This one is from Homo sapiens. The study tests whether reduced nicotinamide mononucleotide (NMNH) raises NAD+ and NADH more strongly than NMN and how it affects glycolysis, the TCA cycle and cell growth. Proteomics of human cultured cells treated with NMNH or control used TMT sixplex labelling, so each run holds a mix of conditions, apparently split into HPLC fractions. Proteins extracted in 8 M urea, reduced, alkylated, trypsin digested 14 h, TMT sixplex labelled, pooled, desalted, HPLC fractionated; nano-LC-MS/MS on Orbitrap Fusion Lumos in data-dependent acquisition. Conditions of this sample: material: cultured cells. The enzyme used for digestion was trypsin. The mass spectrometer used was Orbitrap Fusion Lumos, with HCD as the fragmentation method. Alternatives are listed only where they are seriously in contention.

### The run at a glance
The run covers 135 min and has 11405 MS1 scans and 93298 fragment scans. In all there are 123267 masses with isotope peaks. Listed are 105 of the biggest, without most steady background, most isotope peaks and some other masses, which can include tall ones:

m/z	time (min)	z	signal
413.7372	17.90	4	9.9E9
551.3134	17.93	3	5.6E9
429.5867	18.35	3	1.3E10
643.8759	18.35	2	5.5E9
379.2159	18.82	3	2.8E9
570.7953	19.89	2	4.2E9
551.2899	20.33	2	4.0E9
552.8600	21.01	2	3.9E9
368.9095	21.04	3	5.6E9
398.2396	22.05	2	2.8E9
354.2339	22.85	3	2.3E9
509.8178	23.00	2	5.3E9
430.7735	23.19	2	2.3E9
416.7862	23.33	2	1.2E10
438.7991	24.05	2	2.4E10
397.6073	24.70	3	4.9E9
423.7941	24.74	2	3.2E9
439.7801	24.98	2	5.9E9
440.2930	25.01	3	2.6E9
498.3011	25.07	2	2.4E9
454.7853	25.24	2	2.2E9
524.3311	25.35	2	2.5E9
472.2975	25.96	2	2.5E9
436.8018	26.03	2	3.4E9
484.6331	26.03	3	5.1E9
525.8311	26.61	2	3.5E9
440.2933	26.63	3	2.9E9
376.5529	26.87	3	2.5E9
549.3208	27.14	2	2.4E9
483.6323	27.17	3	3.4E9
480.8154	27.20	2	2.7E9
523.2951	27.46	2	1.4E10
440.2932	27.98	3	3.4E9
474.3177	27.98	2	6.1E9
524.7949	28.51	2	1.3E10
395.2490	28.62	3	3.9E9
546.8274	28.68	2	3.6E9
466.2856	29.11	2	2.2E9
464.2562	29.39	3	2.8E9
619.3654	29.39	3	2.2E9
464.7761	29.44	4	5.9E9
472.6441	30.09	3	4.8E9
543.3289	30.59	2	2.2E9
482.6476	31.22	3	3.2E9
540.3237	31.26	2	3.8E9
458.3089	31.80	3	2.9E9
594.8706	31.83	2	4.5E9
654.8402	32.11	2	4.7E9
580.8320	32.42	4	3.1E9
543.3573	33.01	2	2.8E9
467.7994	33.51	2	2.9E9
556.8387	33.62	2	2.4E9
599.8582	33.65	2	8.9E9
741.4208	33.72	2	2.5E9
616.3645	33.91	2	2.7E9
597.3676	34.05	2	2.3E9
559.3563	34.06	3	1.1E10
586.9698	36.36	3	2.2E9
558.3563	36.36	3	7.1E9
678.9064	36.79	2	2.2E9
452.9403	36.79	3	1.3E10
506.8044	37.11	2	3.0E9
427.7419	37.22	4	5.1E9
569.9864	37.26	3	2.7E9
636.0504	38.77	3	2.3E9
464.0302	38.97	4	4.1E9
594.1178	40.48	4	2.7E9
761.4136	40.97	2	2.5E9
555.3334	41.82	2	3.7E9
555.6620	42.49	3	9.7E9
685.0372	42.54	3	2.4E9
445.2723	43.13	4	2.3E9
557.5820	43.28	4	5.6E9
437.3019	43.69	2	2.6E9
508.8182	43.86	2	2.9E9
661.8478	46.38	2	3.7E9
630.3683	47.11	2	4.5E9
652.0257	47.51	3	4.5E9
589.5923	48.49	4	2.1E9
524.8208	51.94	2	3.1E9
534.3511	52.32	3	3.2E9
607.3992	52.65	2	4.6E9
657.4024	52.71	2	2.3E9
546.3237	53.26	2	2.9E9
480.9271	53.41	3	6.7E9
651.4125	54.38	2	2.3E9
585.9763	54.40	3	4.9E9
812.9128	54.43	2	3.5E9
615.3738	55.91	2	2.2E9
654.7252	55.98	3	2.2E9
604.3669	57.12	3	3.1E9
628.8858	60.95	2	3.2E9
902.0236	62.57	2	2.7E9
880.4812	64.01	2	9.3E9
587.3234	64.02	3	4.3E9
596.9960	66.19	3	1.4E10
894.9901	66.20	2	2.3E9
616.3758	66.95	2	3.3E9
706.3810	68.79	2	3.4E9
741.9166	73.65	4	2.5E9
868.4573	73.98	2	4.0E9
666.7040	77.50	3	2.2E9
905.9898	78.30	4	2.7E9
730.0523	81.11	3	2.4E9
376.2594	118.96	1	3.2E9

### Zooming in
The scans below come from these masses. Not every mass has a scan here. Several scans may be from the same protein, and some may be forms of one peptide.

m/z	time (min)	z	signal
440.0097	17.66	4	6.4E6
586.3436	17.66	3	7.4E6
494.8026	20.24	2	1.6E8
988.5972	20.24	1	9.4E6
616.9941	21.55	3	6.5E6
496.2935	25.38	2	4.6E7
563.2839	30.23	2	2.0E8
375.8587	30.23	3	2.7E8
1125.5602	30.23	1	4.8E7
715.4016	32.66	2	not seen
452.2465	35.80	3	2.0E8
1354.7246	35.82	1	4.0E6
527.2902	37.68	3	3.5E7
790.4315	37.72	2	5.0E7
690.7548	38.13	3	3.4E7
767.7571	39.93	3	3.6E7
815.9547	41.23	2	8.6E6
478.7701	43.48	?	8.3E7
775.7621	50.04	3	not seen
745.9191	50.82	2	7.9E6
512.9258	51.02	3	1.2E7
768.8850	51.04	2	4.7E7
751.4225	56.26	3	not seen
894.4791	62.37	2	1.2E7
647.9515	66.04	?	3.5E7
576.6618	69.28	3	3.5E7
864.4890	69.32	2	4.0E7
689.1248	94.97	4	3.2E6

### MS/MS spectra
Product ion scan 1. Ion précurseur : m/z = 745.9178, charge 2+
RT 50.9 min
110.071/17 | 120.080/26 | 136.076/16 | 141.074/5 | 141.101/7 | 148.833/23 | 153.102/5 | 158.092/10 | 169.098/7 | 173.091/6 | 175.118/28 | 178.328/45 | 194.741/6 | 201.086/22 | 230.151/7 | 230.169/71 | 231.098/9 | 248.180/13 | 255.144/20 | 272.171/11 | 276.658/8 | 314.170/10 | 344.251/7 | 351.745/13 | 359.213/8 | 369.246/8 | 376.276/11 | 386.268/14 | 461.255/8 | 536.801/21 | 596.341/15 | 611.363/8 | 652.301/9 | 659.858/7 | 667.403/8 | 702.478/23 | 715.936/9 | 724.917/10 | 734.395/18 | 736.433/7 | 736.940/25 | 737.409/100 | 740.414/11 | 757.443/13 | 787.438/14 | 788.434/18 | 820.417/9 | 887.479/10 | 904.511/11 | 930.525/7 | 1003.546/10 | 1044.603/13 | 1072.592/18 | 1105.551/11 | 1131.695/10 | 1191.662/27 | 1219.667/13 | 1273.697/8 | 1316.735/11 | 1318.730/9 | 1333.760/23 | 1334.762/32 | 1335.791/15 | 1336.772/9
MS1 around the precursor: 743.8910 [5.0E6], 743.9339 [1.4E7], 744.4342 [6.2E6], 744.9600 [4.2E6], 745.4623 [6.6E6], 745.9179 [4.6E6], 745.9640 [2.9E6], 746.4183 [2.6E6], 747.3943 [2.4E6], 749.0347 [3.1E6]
Annotated peaks:
* 120.080 = immonium F
* 158.092 = y(1)-NH3
* 175.118 = y(1)
* 230.169 = cleaved tag
* 255.144 = y(2)-NH3
* 272.171 = y(2)
* 386.268 = b(1)
* 536.801 = b(7) 2+
* 611.363 = b(3)-NH3
* 734.395 = y(6)
* 737.409 = p-NH3 2+
* 740.414 = b(4)-NH3
* 757.443 = b(4)
* 887.479 = b(5)-NH3
* 904.511 = b(5)
* 1044.603 = a(7)
* 1072.592 = b(7)
* 1105.551 = y(9)
* 1191.662 = a(8)
* 1219.667 = b(8)
* 1316.735 = b(9)
Top candidate: (tmt)-RLEEFPAFPR 99%
From: Sorting nexin-15 (SNX15, Q9NRS6)

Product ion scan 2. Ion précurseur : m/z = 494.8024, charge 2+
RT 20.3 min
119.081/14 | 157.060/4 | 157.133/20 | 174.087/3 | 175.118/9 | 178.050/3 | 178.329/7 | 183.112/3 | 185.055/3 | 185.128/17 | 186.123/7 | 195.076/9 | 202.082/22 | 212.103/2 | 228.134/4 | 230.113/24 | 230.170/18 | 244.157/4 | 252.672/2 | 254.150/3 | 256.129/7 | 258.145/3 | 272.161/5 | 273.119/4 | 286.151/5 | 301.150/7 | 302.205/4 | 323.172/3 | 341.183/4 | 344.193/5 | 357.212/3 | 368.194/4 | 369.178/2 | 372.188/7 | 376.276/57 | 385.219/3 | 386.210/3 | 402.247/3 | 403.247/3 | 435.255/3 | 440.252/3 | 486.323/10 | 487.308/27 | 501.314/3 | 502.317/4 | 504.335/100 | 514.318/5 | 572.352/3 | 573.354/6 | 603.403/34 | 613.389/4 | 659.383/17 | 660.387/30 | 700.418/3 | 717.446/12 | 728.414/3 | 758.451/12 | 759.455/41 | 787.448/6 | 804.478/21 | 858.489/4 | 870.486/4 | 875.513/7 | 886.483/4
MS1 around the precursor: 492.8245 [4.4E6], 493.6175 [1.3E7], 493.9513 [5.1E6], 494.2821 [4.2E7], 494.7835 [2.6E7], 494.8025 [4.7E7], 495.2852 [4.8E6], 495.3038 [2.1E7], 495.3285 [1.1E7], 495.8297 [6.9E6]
Annotated peaks:
* 157.133 = a(2)
* 174.087 = SN-CO internal
* 185.128 = b(2)
* 202.082 = SN internal
* 228.134 = VQ internal
* 230.170 = cleaved tag
* 254.150 = b(3)-H2O
* 272.161 = b(3)
* 273.119 = ASN internal
* 301.150 = SNV internal
* 368.194 = b(4)-H2O
* 369.178 = b(4)-NH3
* 372.188 = ASNV internal
* 376.276 = y(1)
* 486.323 = y(2)-H2O
* 487.308 = y(2)-NH3
* 504.335 = y(2)
* 603.403 = y(3)
* 700.418 = y(4)-NH3
* 717.446 = y(4)
* 787.448 = y(5)-NH3
* 804.478 = y(5)
* 858.489 = y(6)-NH3
* 875.513 = y(6)
Top candidate: IASNVQK(tmt) 99%
From: Myc box-dependent-interacting protein 1 (BIN1, O00499)

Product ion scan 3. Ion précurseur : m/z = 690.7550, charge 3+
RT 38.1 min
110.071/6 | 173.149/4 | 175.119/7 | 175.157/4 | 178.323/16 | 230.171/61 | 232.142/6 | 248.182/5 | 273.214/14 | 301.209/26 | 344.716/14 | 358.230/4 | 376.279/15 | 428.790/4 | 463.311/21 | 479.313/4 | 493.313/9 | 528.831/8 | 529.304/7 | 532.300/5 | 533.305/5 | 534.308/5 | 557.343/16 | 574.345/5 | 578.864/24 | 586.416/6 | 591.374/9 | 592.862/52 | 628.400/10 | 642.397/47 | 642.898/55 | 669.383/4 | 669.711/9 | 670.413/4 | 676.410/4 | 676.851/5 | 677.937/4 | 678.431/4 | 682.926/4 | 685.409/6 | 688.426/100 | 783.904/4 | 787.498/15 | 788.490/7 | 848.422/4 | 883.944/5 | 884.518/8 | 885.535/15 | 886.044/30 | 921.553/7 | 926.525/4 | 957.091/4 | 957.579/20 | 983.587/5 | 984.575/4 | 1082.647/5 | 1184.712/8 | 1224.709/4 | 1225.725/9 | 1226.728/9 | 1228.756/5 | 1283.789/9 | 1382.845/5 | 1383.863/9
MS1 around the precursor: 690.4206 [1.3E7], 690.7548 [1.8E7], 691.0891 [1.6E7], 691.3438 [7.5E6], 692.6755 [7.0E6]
Annotated peaks:
* 230.171 = cleaved tag
* 273.214 = a(1)
* 301.209 = b(1)
* 344.716 = y(4) 2+
* 376.279 = y(1)
* 428.790 = b(4) 2+
* 463.311 = y(2)
* 493.313 = b(5) 2+
* 528.831 = b(6) 2+
* 557.343 = b(7) 2+
* 574.345 = y(3)-NH3
* 591.374 = y(3)
* 592.862 = b(8) 2+
* 642.397 = b(9) 2+
* 642.898 = b(9) 2+ M+1
* 670.413 = y(4)-H2O
* 682.926 = b(10)-H2O 2+
* 685.409 = PTK(tmt)E internal
* 688.426 = y(4)
* 787.498 = y(5)
* 885.535 = y(13) 2+
* 886.044 = y(13) 2+ M+1
* 1184.712 = b(8)
* 1283.789 = b(9)
* 1382.845 = b(10)
Top candidate: (tmt)-APTK(tmt)EAGAVVPQSK(tmt) 99%
From: Junctophilin-1 (JPH1, Q9HDC5)

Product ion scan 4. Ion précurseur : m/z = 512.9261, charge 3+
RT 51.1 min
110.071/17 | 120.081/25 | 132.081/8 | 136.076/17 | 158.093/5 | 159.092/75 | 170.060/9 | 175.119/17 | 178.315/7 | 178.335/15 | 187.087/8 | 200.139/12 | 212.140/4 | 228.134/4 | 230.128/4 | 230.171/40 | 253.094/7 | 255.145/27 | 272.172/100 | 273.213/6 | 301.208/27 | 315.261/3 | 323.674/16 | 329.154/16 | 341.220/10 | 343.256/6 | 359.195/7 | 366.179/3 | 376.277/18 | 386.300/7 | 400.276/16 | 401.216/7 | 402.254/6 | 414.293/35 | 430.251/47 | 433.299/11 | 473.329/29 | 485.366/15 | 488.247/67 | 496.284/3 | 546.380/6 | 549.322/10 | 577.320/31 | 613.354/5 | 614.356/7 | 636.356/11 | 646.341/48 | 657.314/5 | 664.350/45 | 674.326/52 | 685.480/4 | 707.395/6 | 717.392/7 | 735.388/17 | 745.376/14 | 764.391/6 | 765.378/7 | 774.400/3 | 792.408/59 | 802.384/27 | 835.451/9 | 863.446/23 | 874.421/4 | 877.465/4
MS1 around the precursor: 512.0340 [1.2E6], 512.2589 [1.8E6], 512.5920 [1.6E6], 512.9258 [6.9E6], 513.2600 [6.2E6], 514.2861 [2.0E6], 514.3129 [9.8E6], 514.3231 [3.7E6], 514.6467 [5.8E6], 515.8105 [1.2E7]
Annotated peaks:
* 120.081 = immonium F
* 158.093 = y(1)-NH3
* 159.092 = immonium W
* 175.119 = y(1)
* 230.171 = cleaved tag
* 255.145 = y(2)-NH3
* 272.172 = y(2)
* 273.213 = a(1)
* 301.208 = b(1)
* 329.154 = y(5)-NH3 2+
* 401.216 = y(3)
* 402.254 = a(2)
* 430.251 = b(2)
* 488.247 = y(4)
* 549.322 = a(3)
* 577.320 = b(3)
* 636.356 = a(4)
* 646.341 = b(4)-H2O
* 664.350 = b(4)
* 674.326 = y(5)
* 707.395 = a(5)
* 735.388 = b(5)
* 774.400 = b(6)-H2O
* 792.408 = b(6)
* 802.384 = y(7)
* 835.451 = a(7)
* 863.446 = b(7)
Top candidate: (tmt)-AEFSAGAWSEPR 99%
From: ADP-ribosylation factor-like protein 6-interacting protein 6 (ARL6IP6, Q8N6S5)

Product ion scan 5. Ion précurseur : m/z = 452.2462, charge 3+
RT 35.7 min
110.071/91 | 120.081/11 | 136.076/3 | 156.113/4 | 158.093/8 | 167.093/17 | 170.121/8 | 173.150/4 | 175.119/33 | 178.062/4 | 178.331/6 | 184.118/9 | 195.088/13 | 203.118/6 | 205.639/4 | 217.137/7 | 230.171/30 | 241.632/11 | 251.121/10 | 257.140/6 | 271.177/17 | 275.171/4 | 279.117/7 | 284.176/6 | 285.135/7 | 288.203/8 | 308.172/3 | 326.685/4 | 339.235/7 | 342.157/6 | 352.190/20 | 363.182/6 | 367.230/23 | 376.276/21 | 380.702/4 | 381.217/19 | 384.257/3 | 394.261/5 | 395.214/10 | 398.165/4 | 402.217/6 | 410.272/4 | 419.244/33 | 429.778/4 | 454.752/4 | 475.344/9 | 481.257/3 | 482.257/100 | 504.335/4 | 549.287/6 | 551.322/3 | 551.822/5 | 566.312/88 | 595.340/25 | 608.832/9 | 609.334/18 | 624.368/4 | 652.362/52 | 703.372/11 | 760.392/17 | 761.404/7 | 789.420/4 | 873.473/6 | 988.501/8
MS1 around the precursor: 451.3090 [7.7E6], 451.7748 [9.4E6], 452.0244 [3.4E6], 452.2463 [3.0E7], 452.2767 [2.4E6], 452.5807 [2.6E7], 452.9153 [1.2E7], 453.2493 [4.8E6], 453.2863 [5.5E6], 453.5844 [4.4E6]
Annotated peaks:
* 110.071 = immonium H
* 120.081 = immonium F
* 158.093 = y(1)-NH3
* 167.093 = GH-CO internal
* 175.119 = y(1)
* 184.118 = b(1) 2+
* 195.088 = GH internal
* 230.171 = cleaved tag
* 241.632 = b(2) 2+
* 251.121 = FM-CO internal
* 257.140 = HF-CO internal
* 271.177 = y(2)-NH3
* 279.117 = FM internal
* 285.135 = HF internal
* 288.203 = y(2)
* 308.172 = LGH internal
* 326.685 = b(4) 2+
* 339.235 = a(1)
* 342.157 = GHF internal
* 352.190 = y(5) 2+
* 367.230 = b(1)
* 380.702 = y(6) 2+
* 395.214 = b(5) 2+
* 402.217 = y(3)-NH3
* 419.244 = y(3)
* 482.257 = b(2)
* 549.287 = y(4)-NH3
* 566.312 = y(4)
* 595.340 = b(3)
* 624.368 = a(4)
* 652.362 = b(4)
* 703.372 = y(5)
* 760.392 = y(6)
* 789.420 = b(5)
* 873.473 = y(7)
* 988.501 = y(8)
Top candidate: (tmt)-HDLGHFMLR 99%
From: Flavin reductase (NADPH) (BLVRB, P30043)

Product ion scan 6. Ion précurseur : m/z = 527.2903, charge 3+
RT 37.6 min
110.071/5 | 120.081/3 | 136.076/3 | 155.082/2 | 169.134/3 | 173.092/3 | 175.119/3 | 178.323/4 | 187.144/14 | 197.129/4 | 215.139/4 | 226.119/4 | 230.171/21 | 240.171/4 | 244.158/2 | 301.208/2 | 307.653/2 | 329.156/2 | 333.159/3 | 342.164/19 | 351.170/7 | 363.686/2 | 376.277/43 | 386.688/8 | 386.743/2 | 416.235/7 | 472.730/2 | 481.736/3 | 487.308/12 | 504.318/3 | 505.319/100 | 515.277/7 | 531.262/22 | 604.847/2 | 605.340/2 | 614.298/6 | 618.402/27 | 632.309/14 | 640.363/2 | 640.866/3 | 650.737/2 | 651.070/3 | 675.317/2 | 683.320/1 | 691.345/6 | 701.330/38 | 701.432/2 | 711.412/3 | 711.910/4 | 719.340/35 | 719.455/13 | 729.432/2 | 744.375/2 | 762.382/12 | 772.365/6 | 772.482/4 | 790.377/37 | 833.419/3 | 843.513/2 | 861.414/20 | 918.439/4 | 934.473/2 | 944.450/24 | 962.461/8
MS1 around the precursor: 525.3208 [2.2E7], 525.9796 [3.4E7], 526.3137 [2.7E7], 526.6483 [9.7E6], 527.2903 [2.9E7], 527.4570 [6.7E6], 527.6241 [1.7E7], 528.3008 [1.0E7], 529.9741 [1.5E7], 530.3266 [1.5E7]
Annotated peaks:
* 155.082 = AT-H2O internal
* 173.092 = AT internal
* 187.144 = TI-CO internal
* 197.129 = TI-H2O internal
* 215.139 = TI internal
* 230.171 = cleaved tag
* 244.158 = y(2)-H2O 2+
* 301.208 = b(1)
* 376.277 = y(1)
* 386.743 = y(5)-H2O 2+
* 416.235 = b(2)
* 487.308 = y(2)-H2O
* 505.319 = y(2)
* 531.262 = b(3)
* 614.298 = b(4)-H2O
* 618.402 = y(3)
* 632.309 = b(4)
* 691.345 = a(5)
* 701.330 = b(5)-H2O
* 701.432 = y(4)-H2O
* 719.340 = b(5)
* 719.455 = y(4)
* 762.382 = a(6)
* 772.365 = b(6)-H2O
* 772.482 = y(5)-H2O
* 790.377 = b(6)
* 833.419 = a(7)
* 843.513 = y(6)-H2O
* 861.414 = b(7)
* 934.473 = a(8)
* 944.450 = b(8)-H2O
* 962.461 = b(8)
Top candidate: (tmt)-ADDTSAATIEK(tmt) 99%
From: WW domain-binding protein 11 (WBP11, Q9Y2W2)

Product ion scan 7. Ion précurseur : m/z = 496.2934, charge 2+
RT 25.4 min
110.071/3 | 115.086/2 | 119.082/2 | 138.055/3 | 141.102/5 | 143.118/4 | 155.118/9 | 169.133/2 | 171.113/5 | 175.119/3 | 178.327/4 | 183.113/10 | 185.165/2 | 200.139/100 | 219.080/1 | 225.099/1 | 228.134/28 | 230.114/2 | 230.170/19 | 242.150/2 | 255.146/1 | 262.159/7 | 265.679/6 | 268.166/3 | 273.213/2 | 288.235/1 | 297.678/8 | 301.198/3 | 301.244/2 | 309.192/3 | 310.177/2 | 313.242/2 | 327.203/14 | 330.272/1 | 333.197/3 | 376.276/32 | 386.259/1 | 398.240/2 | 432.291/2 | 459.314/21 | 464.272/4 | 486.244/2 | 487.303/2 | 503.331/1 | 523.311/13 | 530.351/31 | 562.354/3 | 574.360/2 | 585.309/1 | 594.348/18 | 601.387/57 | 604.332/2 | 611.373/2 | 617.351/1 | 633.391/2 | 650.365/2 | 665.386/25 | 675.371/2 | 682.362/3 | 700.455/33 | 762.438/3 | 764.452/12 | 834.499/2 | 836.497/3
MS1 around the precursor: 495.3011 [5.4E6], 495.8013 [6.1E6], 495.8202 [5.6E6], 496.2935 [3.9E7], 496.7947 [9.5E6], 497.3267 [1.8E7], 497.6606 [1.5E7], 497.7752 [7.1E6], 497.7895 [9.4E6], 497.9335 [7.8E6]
Annotated peaks:
* 143.118 = VA-CO internal
* 171.113 = VA internal
* 200.139 = a(2)
* 219.080 = AM(ox) internal
* 228.134 = b(2)
* 230.170 = cleaved tag
* 242.150 = VAA internal
* 301.198 = y(4)-CH4SO 2+
* 309.192 = b(3)-H2O
* 310.177 = b(3)-NH3
* 327.203 = b(3)
* 333.197 = y(4) 2+
* 376.276 = y(1)
* 398.240 = b(4)
* 459.314 = y(2)-CH4SO
* 523.311 = y(2)
* 530.351 = y(3)-CH4SO
* 594.348 = y(3)
* 601.387 = y(4)-CH4SO
* 665.386 = y(4)
* 700.455 = y(5)-CH4SO
* 764.452 = y(5)
Top candidate: NIVAAM(ox)K(tmt) 98%
From: Flavin reductase (NADPH) (BLVRB, P30043)

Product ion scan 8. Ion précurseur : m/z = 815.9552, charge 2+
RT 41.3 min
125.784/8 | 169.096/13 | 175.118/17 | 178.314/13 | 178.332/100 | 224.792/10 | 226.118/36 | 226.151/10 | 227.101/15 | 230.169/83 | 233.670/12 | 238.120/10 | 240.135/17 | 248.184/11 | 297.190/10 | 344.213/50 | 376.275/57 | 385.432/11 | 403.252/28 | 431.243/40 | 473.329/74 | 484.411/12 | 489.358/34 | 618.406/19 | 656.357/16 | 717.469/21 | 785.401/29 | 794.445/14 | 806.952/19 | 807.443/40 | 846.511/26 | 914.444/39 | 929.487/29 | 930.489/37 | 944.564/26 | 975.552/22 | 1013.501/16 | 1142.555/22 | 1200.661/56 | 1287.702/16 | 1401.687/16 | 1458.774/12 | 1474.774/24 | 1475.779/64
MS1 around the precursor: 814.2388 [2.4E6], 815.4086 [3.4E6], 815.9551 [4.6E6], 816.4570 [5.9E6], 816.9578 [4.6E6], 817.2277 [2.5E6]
Annotated peaks:
* 226.118 = PQ internal
* 230.169 = cleaved tag
* 344.213 = b(1)
* 376.275 = y(1)
* 403.252 = a(2)
* 431.243 = b(2)
* 489.358 = y(2)
* 618.406 = y(3)
* 656.357 = b(4)
* 717.469 = y(4)
* 785.401 = b(5)
* 806.952 = p-H2O 2+
* 807.443 = p-NH3 2+
* 846.511 = y(5)
* 914.444 = b(6)
* 975.552 = y(6)
* 1013.501 = b(7)
* 1142.555 = b(8)
* 1200.661 = y(8)
* 1287.702 = y(9)
Top candidate: (tmt)-NSPQEEVELK(tmt) 99%
From: BAG family molecular chaperone regulator 1 (BAG1, Q99933)

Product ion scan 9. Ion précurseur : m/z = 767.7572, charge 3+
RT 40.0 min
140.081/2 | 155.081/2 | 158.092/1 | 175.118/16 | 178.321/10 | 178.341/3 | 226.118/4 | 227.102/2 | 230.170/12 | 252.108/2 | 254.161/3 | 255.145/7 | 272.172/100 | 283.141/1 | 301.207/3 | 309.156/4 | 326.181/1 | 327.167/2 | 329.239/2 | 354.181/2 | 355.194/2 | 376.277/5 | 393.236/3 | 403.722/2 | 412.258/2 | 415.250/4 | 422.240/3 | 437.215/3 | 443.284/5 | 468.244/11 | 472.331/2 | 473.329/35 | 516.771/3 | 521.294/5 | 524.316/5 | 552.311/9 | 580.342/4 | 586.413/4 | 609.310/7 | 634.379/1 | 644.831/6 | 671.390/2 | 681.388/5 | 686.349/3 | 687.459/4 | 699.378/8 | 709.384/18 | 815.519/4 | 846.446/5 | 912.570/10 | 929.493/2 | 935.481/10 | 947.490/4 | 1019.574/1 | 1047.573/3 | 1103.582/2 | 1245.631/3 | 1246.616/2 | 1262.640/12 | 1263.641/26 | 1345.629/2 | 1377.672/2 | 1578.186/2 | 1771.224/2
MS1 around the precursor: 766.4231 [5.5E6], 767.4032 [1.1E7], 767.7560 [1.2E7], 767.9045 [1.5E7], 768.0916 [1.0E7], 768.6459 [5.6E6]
Annotated peaks:
* 226.118 = PAG internal
* 230.170 = cleaved tag
* 283.141 = PAGG internal
* 327.167 = GATP internal
* 329.239 = b(1)
* 355.194 = b(4) 2+
* 376.277 = y(1)
* 403.722 = b(5) 2+
* 443.284 = b(2)
* 468.244 = b(6) 2+
* 473.329 = y(2)
* 516.771 = b(7) 2+
* 580.342 = b(3)
* 586.413 = y(3)
* 609.310 = b(10) 2+
* 644.831 = b(11) 2+
* 681.388 = a(4)
* 686.349 = b(12)-H2O 2+
* 687.459 = y(4)
* 709.384 = b(4)
* 815.519 = y(6)
* 912.570 = y(7)
* 935.481 = b(6)
Top candidate: (tmt)-VNHEPEPAGGATPGATLPK(tmt) 99%
From: Myc box-dependent-interacting protein 1 (BIN1, O00499)
Apparently also in the isolation window: (tmt)-ANHFFTVTDPR, 2+, precursor 767.40. Ions: y(1) 175.118, y(2) 272.172, b(2) 415.250, b(3) 552.311, b(4) 699.378, b(5) 846.446, b(6) 947.490, b(9) 1262.640

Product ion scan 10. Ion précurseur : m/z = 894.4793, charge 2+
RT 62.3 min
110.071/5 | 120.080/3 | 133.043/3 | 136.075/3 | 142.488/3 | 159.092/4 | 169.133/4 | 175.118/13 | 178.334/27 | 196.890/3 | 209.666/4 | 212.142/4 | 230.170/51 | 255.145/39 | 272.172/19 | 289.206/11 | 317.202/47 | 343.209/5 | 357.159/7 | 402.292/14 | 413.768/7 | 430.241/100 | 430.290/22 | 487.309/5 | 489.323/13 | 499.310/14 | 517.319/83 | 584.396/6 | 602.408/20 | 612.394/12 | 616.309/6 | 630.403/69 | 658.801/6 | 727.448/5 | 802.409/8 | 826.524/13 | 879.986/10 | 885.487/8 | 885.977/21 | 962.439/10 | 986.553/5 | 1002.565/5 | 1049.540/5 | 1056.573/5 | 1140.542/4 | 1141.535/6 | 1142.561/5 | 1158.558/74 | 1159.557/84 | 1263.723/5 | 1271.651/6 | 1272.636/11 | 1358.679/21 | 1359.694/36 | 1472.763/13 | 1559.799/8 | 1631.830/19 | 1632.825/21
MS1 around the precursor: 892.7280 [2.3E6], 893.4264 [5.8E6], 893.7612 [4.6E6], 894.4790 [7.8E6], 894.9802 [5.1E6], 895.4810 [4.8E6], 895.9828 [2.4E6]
Annotated peaks:
* 133.043 = immonium C(cam)
* 175.118 = y(1)
* 230.170 = cleaved tag
* 255.145 = y(2)-NH3
* 272.172 = y(2)
* 289.206 = a(1)
* 317.202 = b(1)
* 343.209 = y(3)
* 357.159 = PVC(cam) internal
* 402.292 = a(2)
* 430.241 = y(4)
* 430.290 = b(2)
* 489.323 = a(3)
* 499.310 = b(3)-H2O
* 517.319 = b(3)
* 602.408 = a(4)
* 612.394 = b(4)-H2O
* 616.309 = y(6)
* 630.403 = b(4)
* 727.448 = b(5)
* 802.409 = y(8)
* 826.524 = b(6)
* 962.439 = y(9)
* 986.553 = b(7)
* 1140.542 = y(11)-H2O
* 1141.535 = y(11)-NH3
* 1158.558 = y(11)
* 1159.557 = y(11) M+1
* 1271.651 = y(12)
* 1358.679 = y(13)
Top candidate: (tmt)-SLSLPVC(cam)SVADSAPR 99%
From: F-box/LRR-repeat protein 18 (FBXL18, Q96ME1)

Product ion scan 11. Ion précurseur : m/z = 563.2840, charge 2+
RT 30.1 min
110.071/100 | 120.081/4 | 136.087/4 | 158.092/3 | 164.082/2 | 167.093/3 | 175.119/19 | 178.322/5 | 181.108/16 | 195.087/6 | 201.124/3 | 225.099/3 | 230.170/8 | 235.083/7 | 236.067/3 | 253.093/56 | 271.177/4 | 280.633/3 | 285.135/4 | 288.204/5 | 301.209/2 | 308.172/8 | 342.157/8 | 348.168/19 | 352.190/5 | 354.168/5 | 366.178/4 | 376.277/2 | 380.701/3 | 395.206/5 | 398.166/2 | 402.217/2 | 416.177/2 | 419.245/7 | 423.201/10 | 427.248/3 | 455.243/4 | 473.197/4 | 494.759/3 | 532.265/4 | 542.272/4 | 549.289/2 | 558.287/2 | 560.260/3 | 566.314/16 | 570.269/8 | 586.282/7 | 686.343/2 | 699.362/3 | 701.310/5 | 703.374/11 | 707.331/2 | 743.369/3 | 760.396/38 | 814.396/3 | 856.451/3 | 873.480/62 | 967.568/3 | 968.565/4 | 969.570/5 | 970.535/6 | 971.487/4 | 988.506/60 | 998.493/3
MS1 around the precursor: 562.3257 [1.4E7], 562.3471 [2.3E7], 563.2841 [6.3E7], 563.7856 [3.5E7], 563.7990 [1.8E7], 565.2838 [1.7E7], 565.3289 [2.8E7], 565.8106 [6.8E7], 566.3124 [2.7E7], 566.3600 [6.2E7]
Relative to scan 5, this peptide measures about 229.16 Da lighter. Recurring here: scan 5's y(3), y(4), y(5), y(5) 2+, y(6), y(6) 2+, y(7) and y(8). Shifted by that mass, divided by the ion's charge: that scan's b(2) to 253.093, b(3) to 366.178, b(4) to 423.201, b(5) to 560.260, b(5) 2+ to 280.633.
Annotated peaks:
* 110.071 = immonium H
* 120.081 = immonium F
* 158.092 = y(1)-NH3
* 167.093 = GH-CO internal
* 175.119 = y(1)
* 195.087 = GH internal
* 225.099 = a(2)
* 235.083 = b(2)-H2O
* 253.093 = b(2)
* 271.177 = y(2)-NH3
* 280.633 = b(5) 2+
* 285.135 = HF internal
* 288.204 = y(2)
* 308.172 = LGH internal
* 342.157 = GHF internal
* 348.168 = b(3)-H2O
* 352.190 = y(5) 2+
* 354.168 = b(6) 2+
* 366.178 = b(3)
* 380.701 = y(6) 2+
* 395.206 = a(4)
* 402.217 = y(3)-NH3
* 416.177 = HFM internal
* 419.245 = y(3)
* 423.201 = b(4)
* 455.243 = LGHF internal
* 473.197 = GHFM internal
* 494.759 = y(8) 2+
* 532.265 = a(5)
* 549.289 = y(4)-NH3
* 560.260 = b(5)
* 566.314 = y(4)
* 686.343 = y(5)-NH3
* 703.374 = y(5)
* 707.331 = b(6)
* 743.369 = y(6)-NH3
* 760.396 = y(6)
* 856.451 = y(7)-NH3
* 873.480 = y(7)
* 971.487 = y(8)-NH3
* 988.506 = y(8)
Top candidate: HDLGHFMLR 99%
From: Flavin reductase (NADPH) (BLVRB, P30043)

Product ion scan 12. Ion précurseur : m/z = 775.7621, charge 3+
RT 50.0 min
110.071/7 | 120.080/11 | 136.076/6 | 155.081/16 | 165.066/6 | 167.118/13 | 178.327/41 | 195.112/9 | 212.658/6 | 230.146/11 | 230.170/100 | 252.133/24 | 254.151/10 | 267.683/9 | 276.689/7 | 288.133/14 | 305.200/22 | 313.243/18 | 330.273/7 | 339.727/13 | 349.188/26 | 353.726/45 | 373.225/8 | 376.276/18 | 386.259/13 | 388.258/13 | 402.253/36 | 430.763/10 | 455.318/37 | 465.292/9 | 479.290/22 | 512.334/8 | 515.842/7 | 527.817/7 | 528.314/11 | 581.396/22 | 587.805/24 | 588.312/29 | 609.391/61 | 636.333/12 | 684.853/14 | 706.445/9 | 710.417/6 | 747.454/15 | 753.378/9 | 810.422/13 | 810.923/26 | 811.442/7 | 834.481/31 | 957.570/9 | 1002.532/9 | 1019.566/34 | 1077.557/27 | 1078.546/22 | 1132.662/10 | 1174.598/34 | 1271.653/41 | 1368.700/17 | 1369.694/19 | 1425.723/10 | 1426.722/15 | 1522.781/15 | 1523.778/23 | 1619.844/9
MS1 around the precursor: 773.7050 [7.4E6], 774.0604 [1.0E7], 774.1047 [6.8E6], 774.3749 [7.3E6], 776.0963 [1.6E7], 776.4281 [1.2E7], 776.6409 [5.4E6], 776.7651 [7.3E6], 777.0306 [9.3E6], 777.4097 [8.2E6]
Annotated peaks:
* 136.076 = immonium Y
* 155.081 = PG internal
* 167.118 = PP-CO internal
* 195.112 = PP internal
* 230.170 = cleaved tag
* 252.133 = PPG internal
* 267.683 = b(3)-H2O 2+
* 276.689 = b(3) 2+
* 305.200 = b(4) 2+
* 330.273 = a(1)
* 349.188 = PPGP internal
* 353.726 = b(5) 2+
* 402.253 = b(6) 2+
* 455.318 = b(2)
* 479.290 = b(8) 2+
* 527.817 = b(9) 2+
* 581.396 = a(4)
* 587.805 = y(10) 2+
* 588.312 = y(10) 2+ M+1
* 609.391 = b(4)
* 636.333 = y(11) 2+
* 684.853 = y(12) 2+
* 706.445 = b(5)
* 753.378 = y(6)
* 810.422 = y(15) 2+
* 957.570 = b(8)
* 1077.557 = y(9)
* 1174.598 = y(10)
* 1271.653 = y(11)
* 1368.700 = y(12)
* 1369.694 = y(12) M+1
* 1425.723 = y(13)
* 1426.722 = y(13) M+1
* 1522.781 = y(14)
* 1523.778 = y(14) M+1
* 1619.844 = y(15)
Top candidate: K(tmt)PPGPPPGPPPPQVVQMYGR 90%; or (tmt)-KPPGPPPGPPPPQVVQMYGR 10%
The site of the modification is ambiguous.
From: WW domain-binding protein 11 (WBP11, Q9Y2W2)

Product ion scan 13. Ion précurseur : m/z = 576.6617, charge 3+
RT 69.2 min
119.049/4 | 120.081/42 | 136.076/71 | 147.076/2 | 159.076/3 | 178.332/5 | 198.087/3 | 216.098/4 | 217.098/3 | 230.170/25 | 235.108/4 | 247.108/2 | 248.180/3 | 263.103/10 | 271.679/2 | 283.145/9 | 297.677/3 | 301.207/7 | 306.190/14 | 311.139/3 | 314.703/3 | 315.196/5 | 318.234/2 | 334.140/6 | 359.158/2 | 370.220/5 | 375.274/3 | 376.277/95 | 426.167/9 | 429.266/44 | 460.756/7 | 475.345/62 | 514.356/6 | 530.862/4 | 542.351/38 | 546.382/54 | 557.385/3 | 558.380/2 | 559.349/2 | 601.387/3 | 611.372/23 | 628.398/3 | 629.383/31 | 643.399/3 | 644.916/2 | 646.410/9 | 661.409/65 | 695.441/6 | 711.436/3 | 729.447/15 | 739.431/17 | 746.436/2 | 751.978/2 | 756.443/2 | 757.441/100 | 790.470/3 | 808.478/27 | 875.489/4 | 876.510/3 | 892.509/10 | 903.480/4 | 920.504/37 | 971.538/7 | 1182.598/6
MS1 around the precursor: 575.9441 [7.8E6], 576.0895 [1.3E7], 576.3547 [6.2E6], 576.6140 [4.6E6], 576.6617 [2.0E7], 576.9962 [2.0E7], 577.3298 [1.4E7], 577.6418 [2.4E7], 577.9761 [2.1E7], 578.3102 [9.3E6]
Annotated peaks:
* 120.081 = immonium F
* 136.076 = immonium Y
* 198.087 = SQ-H2O internal
* 216.098 = SQ internal
* 230.170 = cleaved tag
* 235.108 = FD-CO internal
* 263.103 = FD internal
* 283.145 = YF-CO internal
* 301.207 = b(1)
* 311.139 = YF internal
* 334.140 = FDA internal
* 376.277 = y(1)
* 426.167 = YFD internal
* 429.266 = b(2)
* 475.345 = y(2)
* 514.356 = a(3)
* 542.351 = b(3)
* 546.382 = y(3)
* 601.387 = a(4)
* 611.372 = b(4)-H2O
* 629.383 = b(4)
* 643.399 = y(4)-H2O
* 661.409 = y(4)
* 729.447 = a(5)
* 739.431 = b(5)-H2O
* 757.441 = b(5)
* 790.470 = y(5)-H2O
* 808.478 = y(5)
* 892.509 = a(6)
* 903.480 = b(6)-NH3
* 920.504 = b(6)
* 971.538 = y(6)
* 1182.598 = b(8)
Top candidate: (tmt)-AQLSQYFDAVK(tmt) 99%
From: WW domain-binding protein 11 (WBP11, Q9Y2W2)

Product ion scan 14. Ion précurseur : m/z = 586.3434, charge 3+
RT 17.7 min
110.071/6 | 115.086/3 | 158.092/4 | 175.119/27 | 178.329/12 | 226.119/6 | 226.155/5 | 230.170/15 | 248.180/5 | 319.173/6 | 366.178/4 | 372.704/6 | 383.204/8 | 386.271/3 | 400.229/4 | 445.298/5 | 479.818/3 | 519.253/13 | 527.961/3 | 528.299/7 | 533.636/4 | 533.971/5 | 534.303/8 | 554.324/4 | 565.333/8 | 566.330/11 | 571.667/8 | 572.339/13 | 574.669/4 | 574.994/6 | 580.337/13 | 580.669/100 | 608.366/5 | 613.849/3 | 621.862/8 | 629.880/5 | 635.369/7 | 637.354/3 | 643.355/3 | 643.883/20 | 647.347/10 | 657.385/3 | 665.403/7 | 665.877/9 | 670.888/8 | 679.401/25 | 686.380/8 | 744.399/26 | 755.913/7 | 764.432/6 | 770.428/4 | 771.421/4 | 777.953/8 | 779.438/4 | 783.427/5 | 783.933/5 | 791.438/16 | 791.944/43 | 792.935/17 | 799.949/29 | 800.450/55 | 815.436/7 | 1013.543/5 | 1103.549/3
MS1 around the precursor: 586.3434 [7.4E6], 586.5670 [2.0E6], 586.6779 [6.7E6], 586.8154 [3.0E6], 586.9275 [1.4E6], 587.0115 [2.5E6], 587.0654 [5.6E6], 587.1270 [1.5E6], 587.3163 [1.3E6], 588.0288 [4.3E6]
Annotated peaks:
* 158.092 = y(1)-NH3
* 175.119 = y(1)
* 226.119 = PQ internal
* 230.170 = cleaved tag
* 383.204 = y(3)-NH3
* 386.271 = b(1)
* 400.229 = y(3)
* 580.337 = p-H2O 3+
* 580.669 = p-NH3 3+
* 608.366 = b(7) 2+
* 621.862 = y(10) 2+
* 635.369 = b(8)-NH3 2+
* 643.355 = y(6)
* 643.883 = b(8) 2+
* 670.888 = b(9)-NH3 2+
* 679.401 = b(9) 2+
* 686.380 = y(11) 2+
* 771.421 = y(8)
Top candidate: (tmt)-RENK(tmt)GATAAPQR 99%
From: WW domain-binding protein 11 (WBP11, Q9Y2W2)

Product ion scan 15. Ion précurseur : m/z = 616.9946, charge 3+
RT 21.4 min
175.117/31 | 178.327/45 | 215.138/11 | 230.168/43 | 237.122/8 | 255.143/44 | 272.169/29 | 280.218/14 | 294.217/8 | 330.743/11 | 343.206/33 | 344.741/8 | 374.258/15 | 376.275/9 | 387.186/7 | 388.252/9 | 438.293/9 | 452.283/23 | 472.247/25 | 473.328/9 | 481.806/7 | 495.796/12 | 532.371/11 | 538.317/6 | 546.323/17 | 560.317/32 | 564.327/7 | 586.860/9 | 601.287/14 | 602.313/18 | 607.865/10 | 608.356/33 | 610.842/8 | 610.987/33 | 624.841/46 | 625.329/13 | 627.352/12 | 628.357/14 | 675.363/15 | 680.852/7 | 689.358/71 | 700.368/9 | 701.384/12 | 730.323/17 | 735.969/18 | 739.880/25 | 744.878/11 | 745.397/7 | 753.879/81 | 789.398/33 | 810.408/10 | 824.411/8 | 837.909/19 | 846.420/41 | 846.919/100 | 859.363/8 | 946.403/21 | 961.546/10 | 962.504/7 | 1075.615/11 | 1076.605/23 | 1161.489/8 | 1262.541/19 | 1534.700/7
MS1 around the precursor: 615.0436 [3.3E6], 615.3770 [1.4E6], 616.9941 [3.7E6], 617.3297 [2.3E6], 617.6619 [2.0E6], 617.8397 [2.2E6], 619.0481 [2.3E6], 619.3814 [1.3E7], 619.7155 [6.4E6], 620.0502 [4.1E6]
Annotated peaks:
* 175.117 = y(1)
* 230.168 = cleaved tag
* 255.143 = y(2)-NH3
* 272.169 = y(2)
* 294.217 = b(1) 2+
* 343.206 = y(3)
* 344.741 = b(2) 2+
* 388.252 = b(3) 2+
* 452.283 = b(4) 2+
* 472.247 = y(4)
* 495.796 = b(5) 2+
* 560.317 = b(6) 2+
* 601.287 = y(5)
* 610.987 = p-H2O 3+
* 624.841 = b(7) 2+
* 680.852 = b(8)-NH3 2+
* 689.358 = b(8) 2+
* 730.323 = y(6)
* 744.878 = b(9)-H2O 2+
* 753.879 = b(9) 2+
* 789.398 = b(10) 2+
* 859.363 = y(7)
* 946.403 = y(8)
* 1161.489 = y(10)
* 1262.541 = y(11)
Top candidate: (tmt)-K(tmt)TSQSEEEEAPR 99%
From: [F-actin]-monooxygenase MICAL3 (MICAL3, Q7RTP6)

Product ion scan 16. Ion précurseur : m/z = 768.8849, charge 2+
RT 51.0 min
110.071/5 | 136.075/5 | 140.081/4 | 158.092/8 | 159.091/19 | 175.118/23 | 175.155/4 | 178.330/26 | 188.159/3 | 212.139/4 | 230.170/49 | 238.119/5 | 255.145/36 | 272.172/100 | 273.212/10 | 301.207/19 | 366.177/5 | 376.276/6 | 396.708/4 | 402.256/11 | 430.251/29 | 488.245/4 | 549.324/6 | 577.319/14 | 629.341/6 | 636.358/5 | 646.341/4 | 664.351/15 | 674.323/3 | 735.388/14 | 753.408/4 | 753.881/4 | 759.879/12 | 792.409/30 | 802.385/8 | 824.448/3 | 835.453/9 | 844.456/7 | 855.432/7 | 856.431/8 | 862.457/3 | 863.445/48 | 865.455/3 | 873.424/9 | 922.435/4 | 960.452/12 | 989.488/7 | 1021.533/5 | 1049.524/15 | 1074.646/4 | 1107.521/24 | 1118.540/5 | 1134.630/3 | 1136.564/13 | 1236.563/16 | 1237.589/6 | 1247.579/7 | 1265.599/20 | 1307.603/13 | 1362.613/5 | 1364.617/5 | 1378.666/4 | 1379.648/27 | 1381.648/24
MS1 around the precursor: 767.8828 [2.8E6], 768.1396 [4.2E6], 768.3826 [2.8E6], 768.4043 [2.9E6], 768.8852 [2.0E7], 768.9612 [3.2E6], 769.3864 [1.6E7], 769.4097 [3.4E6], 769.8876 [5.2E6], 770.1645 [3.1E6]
Same neutral mass as scan 4, in a different charge state and at about the same time. Shared peaks include that scan's b(5), b(6), b(7), y(1), y(2), y(4), y(5) and y(7).
Annotated peaks:
* 158.092 = y(1)-NH3
* 159.091 = immonium W
* 175.118 = y(1)
* 230.170 = cleaved tag
* 255.145 = y(2)-NH3
* 272.172 = y(2)
* 273.212 = a(1)
* 301.207 = b(1)
* 402.256 = a(2)
* 430.251 = b(2)
* 488.245 = y(4)
* 549.324 = a(3)
* 577.319 = b(3)
* 636.358 = a(4)
* 646.341 = b(4)-H2O
* 664.351 = b(4)
* 674.323 = y(5)
* 735.388 = b(5)
* 759.879 = p-H2O 2+
* 792.409 = b(6)
* 802.385 = y(7)
* 835.453 = a(7)
* 863.445 = b(7)
* 873.424 = y(8)
* 960.452 = y(9)
* 1021.533 = a(8)
* 1049.524 = b(8)
* 1107.521 = y(10)
* 1118.540 = b(9)-H2O
* 1136.564 = b(9)
* 1236.563 = y(11)
* 1247.579 = b(10)-H2O
* 1265.599 = b(10)
Top candidate: (tmt)-AEFSAGAWSEPR 99%
From: ADP-ribosylation factor-like protein 6-interacting protein 6 (ARL6IP6, Q8N6S5)

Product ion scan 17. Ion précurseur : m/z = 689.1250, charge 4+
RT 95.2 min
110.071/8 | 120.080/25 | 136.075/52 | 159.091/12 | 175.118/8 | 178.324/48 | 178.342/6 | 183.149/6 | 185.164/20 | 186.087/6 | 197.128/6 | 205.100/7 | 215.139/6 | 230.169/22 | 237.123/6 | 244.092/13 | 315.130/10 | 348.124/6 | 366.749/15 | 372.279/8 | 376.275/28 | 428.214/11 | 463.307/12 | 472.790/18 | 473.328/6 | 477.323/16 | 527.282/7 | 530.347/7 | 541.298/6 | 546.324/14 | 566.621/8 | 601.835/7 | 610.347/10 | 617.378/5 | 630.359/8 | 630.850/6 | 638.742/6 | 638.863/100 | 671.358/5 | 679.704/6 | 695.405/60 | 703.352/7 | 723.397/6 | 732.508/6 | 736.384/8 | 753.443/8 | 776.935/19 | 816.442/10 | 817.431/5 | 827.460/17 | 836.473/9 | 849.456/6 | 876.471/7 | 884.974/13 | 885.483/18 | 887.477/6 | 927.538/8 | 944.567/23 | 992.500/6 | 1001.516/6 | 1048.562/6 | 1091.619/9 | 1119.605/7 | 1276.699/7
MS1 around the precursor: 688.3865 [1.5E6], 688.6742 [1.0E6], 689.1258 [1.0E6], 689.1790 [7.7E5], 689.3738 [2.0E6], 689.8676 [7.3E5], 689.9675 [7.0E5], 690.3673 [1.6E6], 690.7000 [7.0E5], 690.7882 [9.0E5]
Annotated peaks:
* 120.080 = immonium F
* 136.075 = immonium Y
* 175.118 = y(1)
* 185.164 = a(2)
* 186.087 = GQ internal
* 197.128 = LT-H2O internal
* 215.139 = LT internal
* 230.169 = cleaved tag
* 244.092 = DQ internal
* 315.130 = DQA internal
* 348.124 = TMD internal
* 366.749 = y(4) 2+
* 428.214 = DQAL internal
* 472.790 = y(6) 2+
* 527.282 = b(5)
* 546.324 = y(7) 2+
* 601.835 = y(8)-NH3 2+
* 610.347 = y(8) 2+
* 638.863 = y(9) 2+
* 695.405 = y(10) 2+
* 753.443 = b(7)
* 776.935 = y(11) 2+
* 827.460 = y(12) 2+
* 876.471 = y(13)-NH3 2+
* 884.974 = y(13) 2+
* 885.483 = y(13) 2+ M+1
* 927.538 = y(6)-NH3
* 944.567 = y(6)
* 992.500 = y(15)-NH3 2+
* 1048.562 = y(16)-H2O 2+
Top candidate: LVDQALLTMDTYLGQFPDIK(tmt)SR 99%
From: Myc box-dependent-interacting protein 1 (BIN1, O00499)

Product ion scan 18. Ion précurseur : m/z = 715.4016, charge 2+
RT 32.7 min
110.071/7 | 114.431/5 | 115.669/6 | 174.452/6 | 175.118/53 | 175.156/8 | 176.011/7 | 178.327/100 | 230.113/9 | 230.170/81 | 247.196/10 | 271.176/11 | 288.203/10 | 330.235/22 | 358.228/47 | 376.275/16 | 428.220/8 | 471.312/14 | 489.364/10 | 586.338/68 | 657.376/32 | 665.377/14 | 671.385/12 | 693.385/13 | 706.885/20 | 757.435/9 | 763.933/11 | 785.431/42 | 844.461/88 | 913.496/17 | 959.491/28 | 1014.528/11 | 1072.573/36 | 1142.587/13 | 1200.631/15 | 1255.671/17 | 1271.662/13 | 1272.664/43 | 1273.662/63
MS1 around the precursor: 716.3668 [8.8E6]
Annotated peaks:
* 175.118 = y(1)
* 230.113 = QT internal
* 230.170 = cleaved tag
* 271.176 = y(2)-NH3
* 288.203 = y(2)
* 330.235 = a(1)
* 358.228 = b(1)
* 471.312 = b(2)
* 586.338 = b(3)
* 657.376 = b(4)
* 706.885 = p-NH3 2+
* 757.435 = a(5)
* 785.431 = b(5)
* 844.461 = y(7)
* 913.496 = b(6)
* 959.491 = y(8)
* 1014.528 = b(7)
* 1072.573 = y(9)
* 1142.587 = b(8)
* 1255.671 = b(9)
Top candidate: (tmt)-QLDAQQTQLR 99%
From: DNA excision repair protein ERCC-5 (ERCC5, P28715)

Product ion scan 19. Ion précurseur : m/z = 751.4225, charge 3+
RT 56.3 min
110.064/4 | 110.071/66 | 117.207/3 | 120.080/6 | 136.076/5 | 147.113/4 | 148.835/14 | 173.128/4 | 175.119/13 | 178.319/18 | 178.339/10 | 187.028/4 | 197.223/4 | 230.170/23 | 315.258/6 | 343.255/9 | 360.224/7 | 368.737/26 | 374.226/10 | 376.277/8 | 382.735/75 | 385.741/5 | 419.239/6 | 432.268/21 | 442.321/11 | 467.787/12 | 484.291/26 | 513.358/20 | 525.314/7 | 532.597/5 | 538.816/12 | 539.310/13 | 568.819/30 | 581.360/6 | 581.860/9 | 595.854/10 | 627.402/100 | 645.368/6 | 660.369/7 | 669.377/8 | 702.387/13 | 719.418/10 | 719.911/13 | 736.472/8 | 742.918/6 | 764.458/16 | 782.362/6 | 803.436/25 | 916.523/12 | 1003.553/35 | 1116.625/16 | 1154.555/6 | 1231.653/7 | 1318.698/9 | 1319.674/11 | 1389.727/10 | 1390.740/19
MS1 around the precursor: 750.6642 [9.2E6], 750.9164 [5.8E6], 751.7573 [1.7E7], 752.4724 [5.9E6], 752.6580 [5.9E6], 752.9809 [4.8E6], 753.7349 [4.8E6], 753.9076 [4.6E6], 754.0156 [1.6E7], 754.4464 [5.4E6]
Annotated peaks:
* 110.071 = immonium H
* 175.119 = y(1)
* 230.170 = cleaved tag
* 315.258 = a(1)
* 343.255 = b(1)
* 374.226 = b(5)-NH3 2+
* 382.735 = b(5) 2+
* 432.268 = b(6) 2+
* 442.321 = b(2)
* 467.787 = b(7) 2+
* 484.291 = y(4)-NH3
* 513.358 = b(3)
* 568.819 = b(9) 2+
* 627.402 = b(4)
* 645.368 = y(6)
* 660.369 = b(11)-NH3 2+
* 702.387 = y(7)
* 764.458 = b(5)
* 803.436 = y(8)
* 916.523 = y(9)
* 1003.553 = y(10)
* 1116.625 = y(11)
* 1231.653 = y(12)
* 1318.698 = y(13)
* 1389.727 = y(14)
Top candidate: (tmt)-LVANHVASDISLTGGSVVQR 99%
From: Protein sel-1 homolog 1 (SEL1L, Q9UBV2)

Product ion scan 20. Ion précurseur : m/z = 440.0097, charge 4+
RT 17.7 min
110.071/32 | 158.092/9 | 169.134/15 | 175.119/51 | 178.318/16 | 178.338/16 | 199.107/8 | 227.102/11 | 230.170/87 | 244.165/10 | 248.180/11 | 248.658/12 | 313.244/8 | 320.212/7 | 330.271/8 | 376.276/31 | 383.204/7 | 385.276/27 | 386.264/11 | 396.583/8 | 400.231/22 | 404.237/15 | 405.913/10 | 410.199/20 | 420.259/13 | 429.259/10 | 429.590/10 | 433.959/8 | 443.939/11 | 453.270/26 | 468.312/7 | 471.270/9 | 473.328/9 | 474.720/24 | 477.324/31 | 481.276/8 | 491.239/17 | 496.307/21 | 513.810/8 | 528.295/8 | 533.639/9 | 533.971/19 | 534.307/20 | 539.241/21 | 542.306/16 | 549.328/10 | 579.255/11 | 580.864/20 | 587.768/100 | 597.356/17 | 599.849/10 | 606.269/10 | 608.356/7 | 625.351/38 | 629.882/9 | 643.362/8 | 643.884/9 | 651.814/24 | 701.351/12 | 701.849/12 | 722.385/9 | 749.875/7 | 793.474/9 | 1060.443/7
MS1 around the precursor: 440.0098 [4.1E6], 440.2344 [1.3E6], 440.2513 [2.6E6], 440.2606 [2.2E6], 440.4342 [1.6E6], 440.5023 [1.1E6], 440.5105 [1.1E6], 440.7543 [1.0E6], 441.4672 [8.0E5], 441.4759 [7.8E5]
Same neutral mass as scan 14, in a different charge state and at about the same time. Shared peaks include scan 14's b(7) 2+, b(8) 2+, y(1), y(3) and y(6).
Annotated peaks:
* 158.092 = y(1)-NH3
* 175.119 = y(1)
* 230.170 = cleaved tag
* 383.204 = y(3)-NH3
* 400.231 = y(3)
* 405.913 = b(7) 3+
* 429.590 = b(8) 3+
* 453.270 = b(9) 3+
* 471.270 = y(4)
* 513.810 = b(5)-NH3 2+
* 542.306 = y(5)
* 549.328 = b(6)-NH3 2+
* 599.849 = b(7)-NH3 2+
* 608.356 = b(7) 2+
* 625.351 = y(6)-H2O
* 643.362 = y(6)
* 643.884 = b(8) 2+
Top candidate: (tmt)-RENK(tmt)GATAAPQR 90%
From: WW domain-binding protein 11 (WBP11, Q9Y2W2)

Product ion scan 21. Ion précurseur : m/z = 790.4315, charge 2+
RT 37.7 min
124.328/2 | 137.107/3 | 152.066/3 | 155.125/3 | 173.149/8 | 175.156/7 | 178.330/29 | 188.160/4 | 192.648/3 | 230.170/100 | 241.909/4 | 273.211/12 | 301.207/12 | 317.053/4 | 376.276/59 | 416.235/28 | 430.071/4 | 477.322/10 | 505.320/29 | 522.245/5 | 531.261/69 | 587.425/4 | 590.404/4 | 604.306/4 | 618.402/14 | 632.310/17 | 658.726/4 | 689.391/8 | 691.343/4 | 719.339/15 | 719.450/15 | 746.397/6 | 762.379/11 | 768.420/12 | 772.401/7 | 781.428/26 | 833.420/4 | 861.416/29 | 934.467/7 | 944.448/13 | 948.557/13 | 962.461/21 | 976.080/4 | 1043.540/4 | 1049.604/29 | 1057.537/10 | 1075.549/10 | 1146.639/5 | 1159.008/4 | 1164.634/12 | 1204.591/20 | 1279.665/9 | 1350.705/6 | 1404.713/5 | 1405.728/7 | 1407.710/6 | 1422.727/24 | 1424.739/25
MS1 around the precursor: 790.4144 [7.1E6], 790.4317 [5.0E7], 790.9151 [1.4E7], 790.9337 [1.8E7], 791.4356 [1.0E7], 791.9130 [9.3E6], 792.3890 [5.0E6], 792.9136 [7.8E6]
Same neutral mass as scan 6, at another charge and at about the same time. Shared peaks include that scan's b(4), b(5), b(7), b(8), y(1), y(2), y(3) and y(4).
Annotated peaks:
* 230.170 = cleaved tag
* 273.211 = a(1)
* 301.207 = b(1)
* 376.276 = y(1)
* 416.235 = b(2)
* 505.320 = y(2)
* 531.261 = b(3)
* 618.402 = y(3)
* 632.310 = b(4)
* 691.343 = a(5)
* 719.339 = b(5)
* 719.450 = y(4)
* 781.428 = p-H2O 2+
* 833.420 = a(7)
* 861.416 = b(7)
* 934.467 = a(8)
* 944.448 = b(8)-H2O
* 948.557 = y(7)
* 962.461 = b(8)
* 1049.604 = y(8)
* 1057.537 = b(9)-H2O
* 1075.549 = b(9)
* 1164.634 = y(9)
* 1204.591 = b(10)
* 1279.665 = y(10)
Top candidate: (tmt)-ADDTSAATIEK(tmt) 99%
From: WW domain-binding protein 11 (WBP11, Q9Y2W2)

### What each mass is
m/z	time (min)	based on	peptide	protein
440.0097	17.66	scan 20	(tmt)-RENK(tmt)GATAAPQR	WBP11
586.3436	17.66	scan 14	(tmt)-RENK(tmt)GATAAPQR	WBP11
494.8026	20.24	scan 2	IASNVQK(tmt)	BIN1
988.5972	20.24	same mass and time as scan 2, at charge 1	IASNVQK(tmt)	BIN1
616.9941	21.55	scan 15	(tmt)-K(tmt)TSQSEEEEAPR	MICAL3
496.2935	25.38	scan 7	NIVAAM(ox)K(tmt)	BLVRB
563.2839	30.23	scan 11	HDLGHFMLR	BLVRB
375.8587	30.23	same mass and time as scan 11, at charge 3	HDLGHFMLR	BLVRB
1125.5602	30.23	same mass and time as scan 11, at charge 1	HDLGHFMLR	BLVRB
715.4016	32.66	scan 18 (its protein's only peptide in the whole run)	(tmt)-QLDAQQTQLR	ERCC5 (rests on one peptide)
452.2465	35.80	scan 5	(tmt)-HDLGHFMLR	BLVRB
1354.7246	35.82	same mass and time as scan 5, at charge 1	(tmt)-HDLGHFMLR	BLVRB
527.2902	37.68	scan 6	(tmt)-ADDTSAATIEK(tmt)	WBP11
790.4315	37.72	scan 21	(tmt)-ADDTSAATIEK(tmt)	WBP11
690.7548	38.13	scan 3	(tmt)-APTK(tmt)EAGAVVPQSK(tmt)	JPH1
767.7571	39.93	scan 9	(tmt)-VNHEPEPAGGATPGATLPK(tmt)	BIN1
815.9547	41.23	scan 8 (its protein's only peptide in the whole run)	(tmt)-NSPQEEVELK(tmt)	BAG1 (rests on one peptide)
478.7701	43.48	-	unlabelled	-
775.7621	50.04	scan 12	K(tmt)PPGPPPGPPPPQVVQMYGR (site uncertain)	WBP11
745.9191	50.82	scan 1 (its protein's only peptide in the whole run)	(tmt)-RLEEFPAFPR	SNX15 (rests on one peptide)
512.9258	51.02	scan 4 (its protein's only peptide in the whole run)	(tmt)-AEFSAGAWSEPR	ARL6IP6 (rests on one peptide)
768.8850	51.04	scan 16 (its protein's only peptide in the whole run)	(tmt)-AEFSAGAWSEPR	ARL6IP6 (rests on one peptide)
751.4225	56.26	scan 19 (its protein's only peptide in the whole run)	(tmt)-LVANHVASDISLTGGSVVQR	SEL1L (rests on one peptide)
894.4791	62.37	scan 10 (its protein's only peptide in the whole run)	(tmt)-SLSLPVC(cam)SVADSAPR	FBXL18 (rests on one peptide)
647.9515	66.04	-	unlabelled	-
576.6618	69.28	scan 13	(tmt)-AQLSQYFDAVK(tmt)	WBP11
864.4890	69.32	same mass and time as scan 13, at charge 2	(tmt)-AQLSQYFDAVK(tmt)	WBP11
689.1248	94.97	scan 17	LVDQALLTMDTYLGQFPDIK(tmt)SR	BIN1

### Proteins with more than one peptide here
- Scans 2, 9 and 17: 3 peptides of Myc box-dependent-interacting protein 1 (BIN1, O00499). These scans cover residues 14-20, 118-139 and 312-330 of its 593 residues.
- Scans 5, 7 and 11: 2 peptides of Flavin reductase (NADPH) (BLVRB, P30043). These scans cover residues 93-99 and 179-187 of its 206 residues.
- Scans 6, 12, 13, 14, 20 and 21: 4 peptides of WW domain-binding protein 11 (WBP11, Q9Y2W2). These scans cover residues 119-129, 198-217, 546-556 and 587-598 of its 641 residues.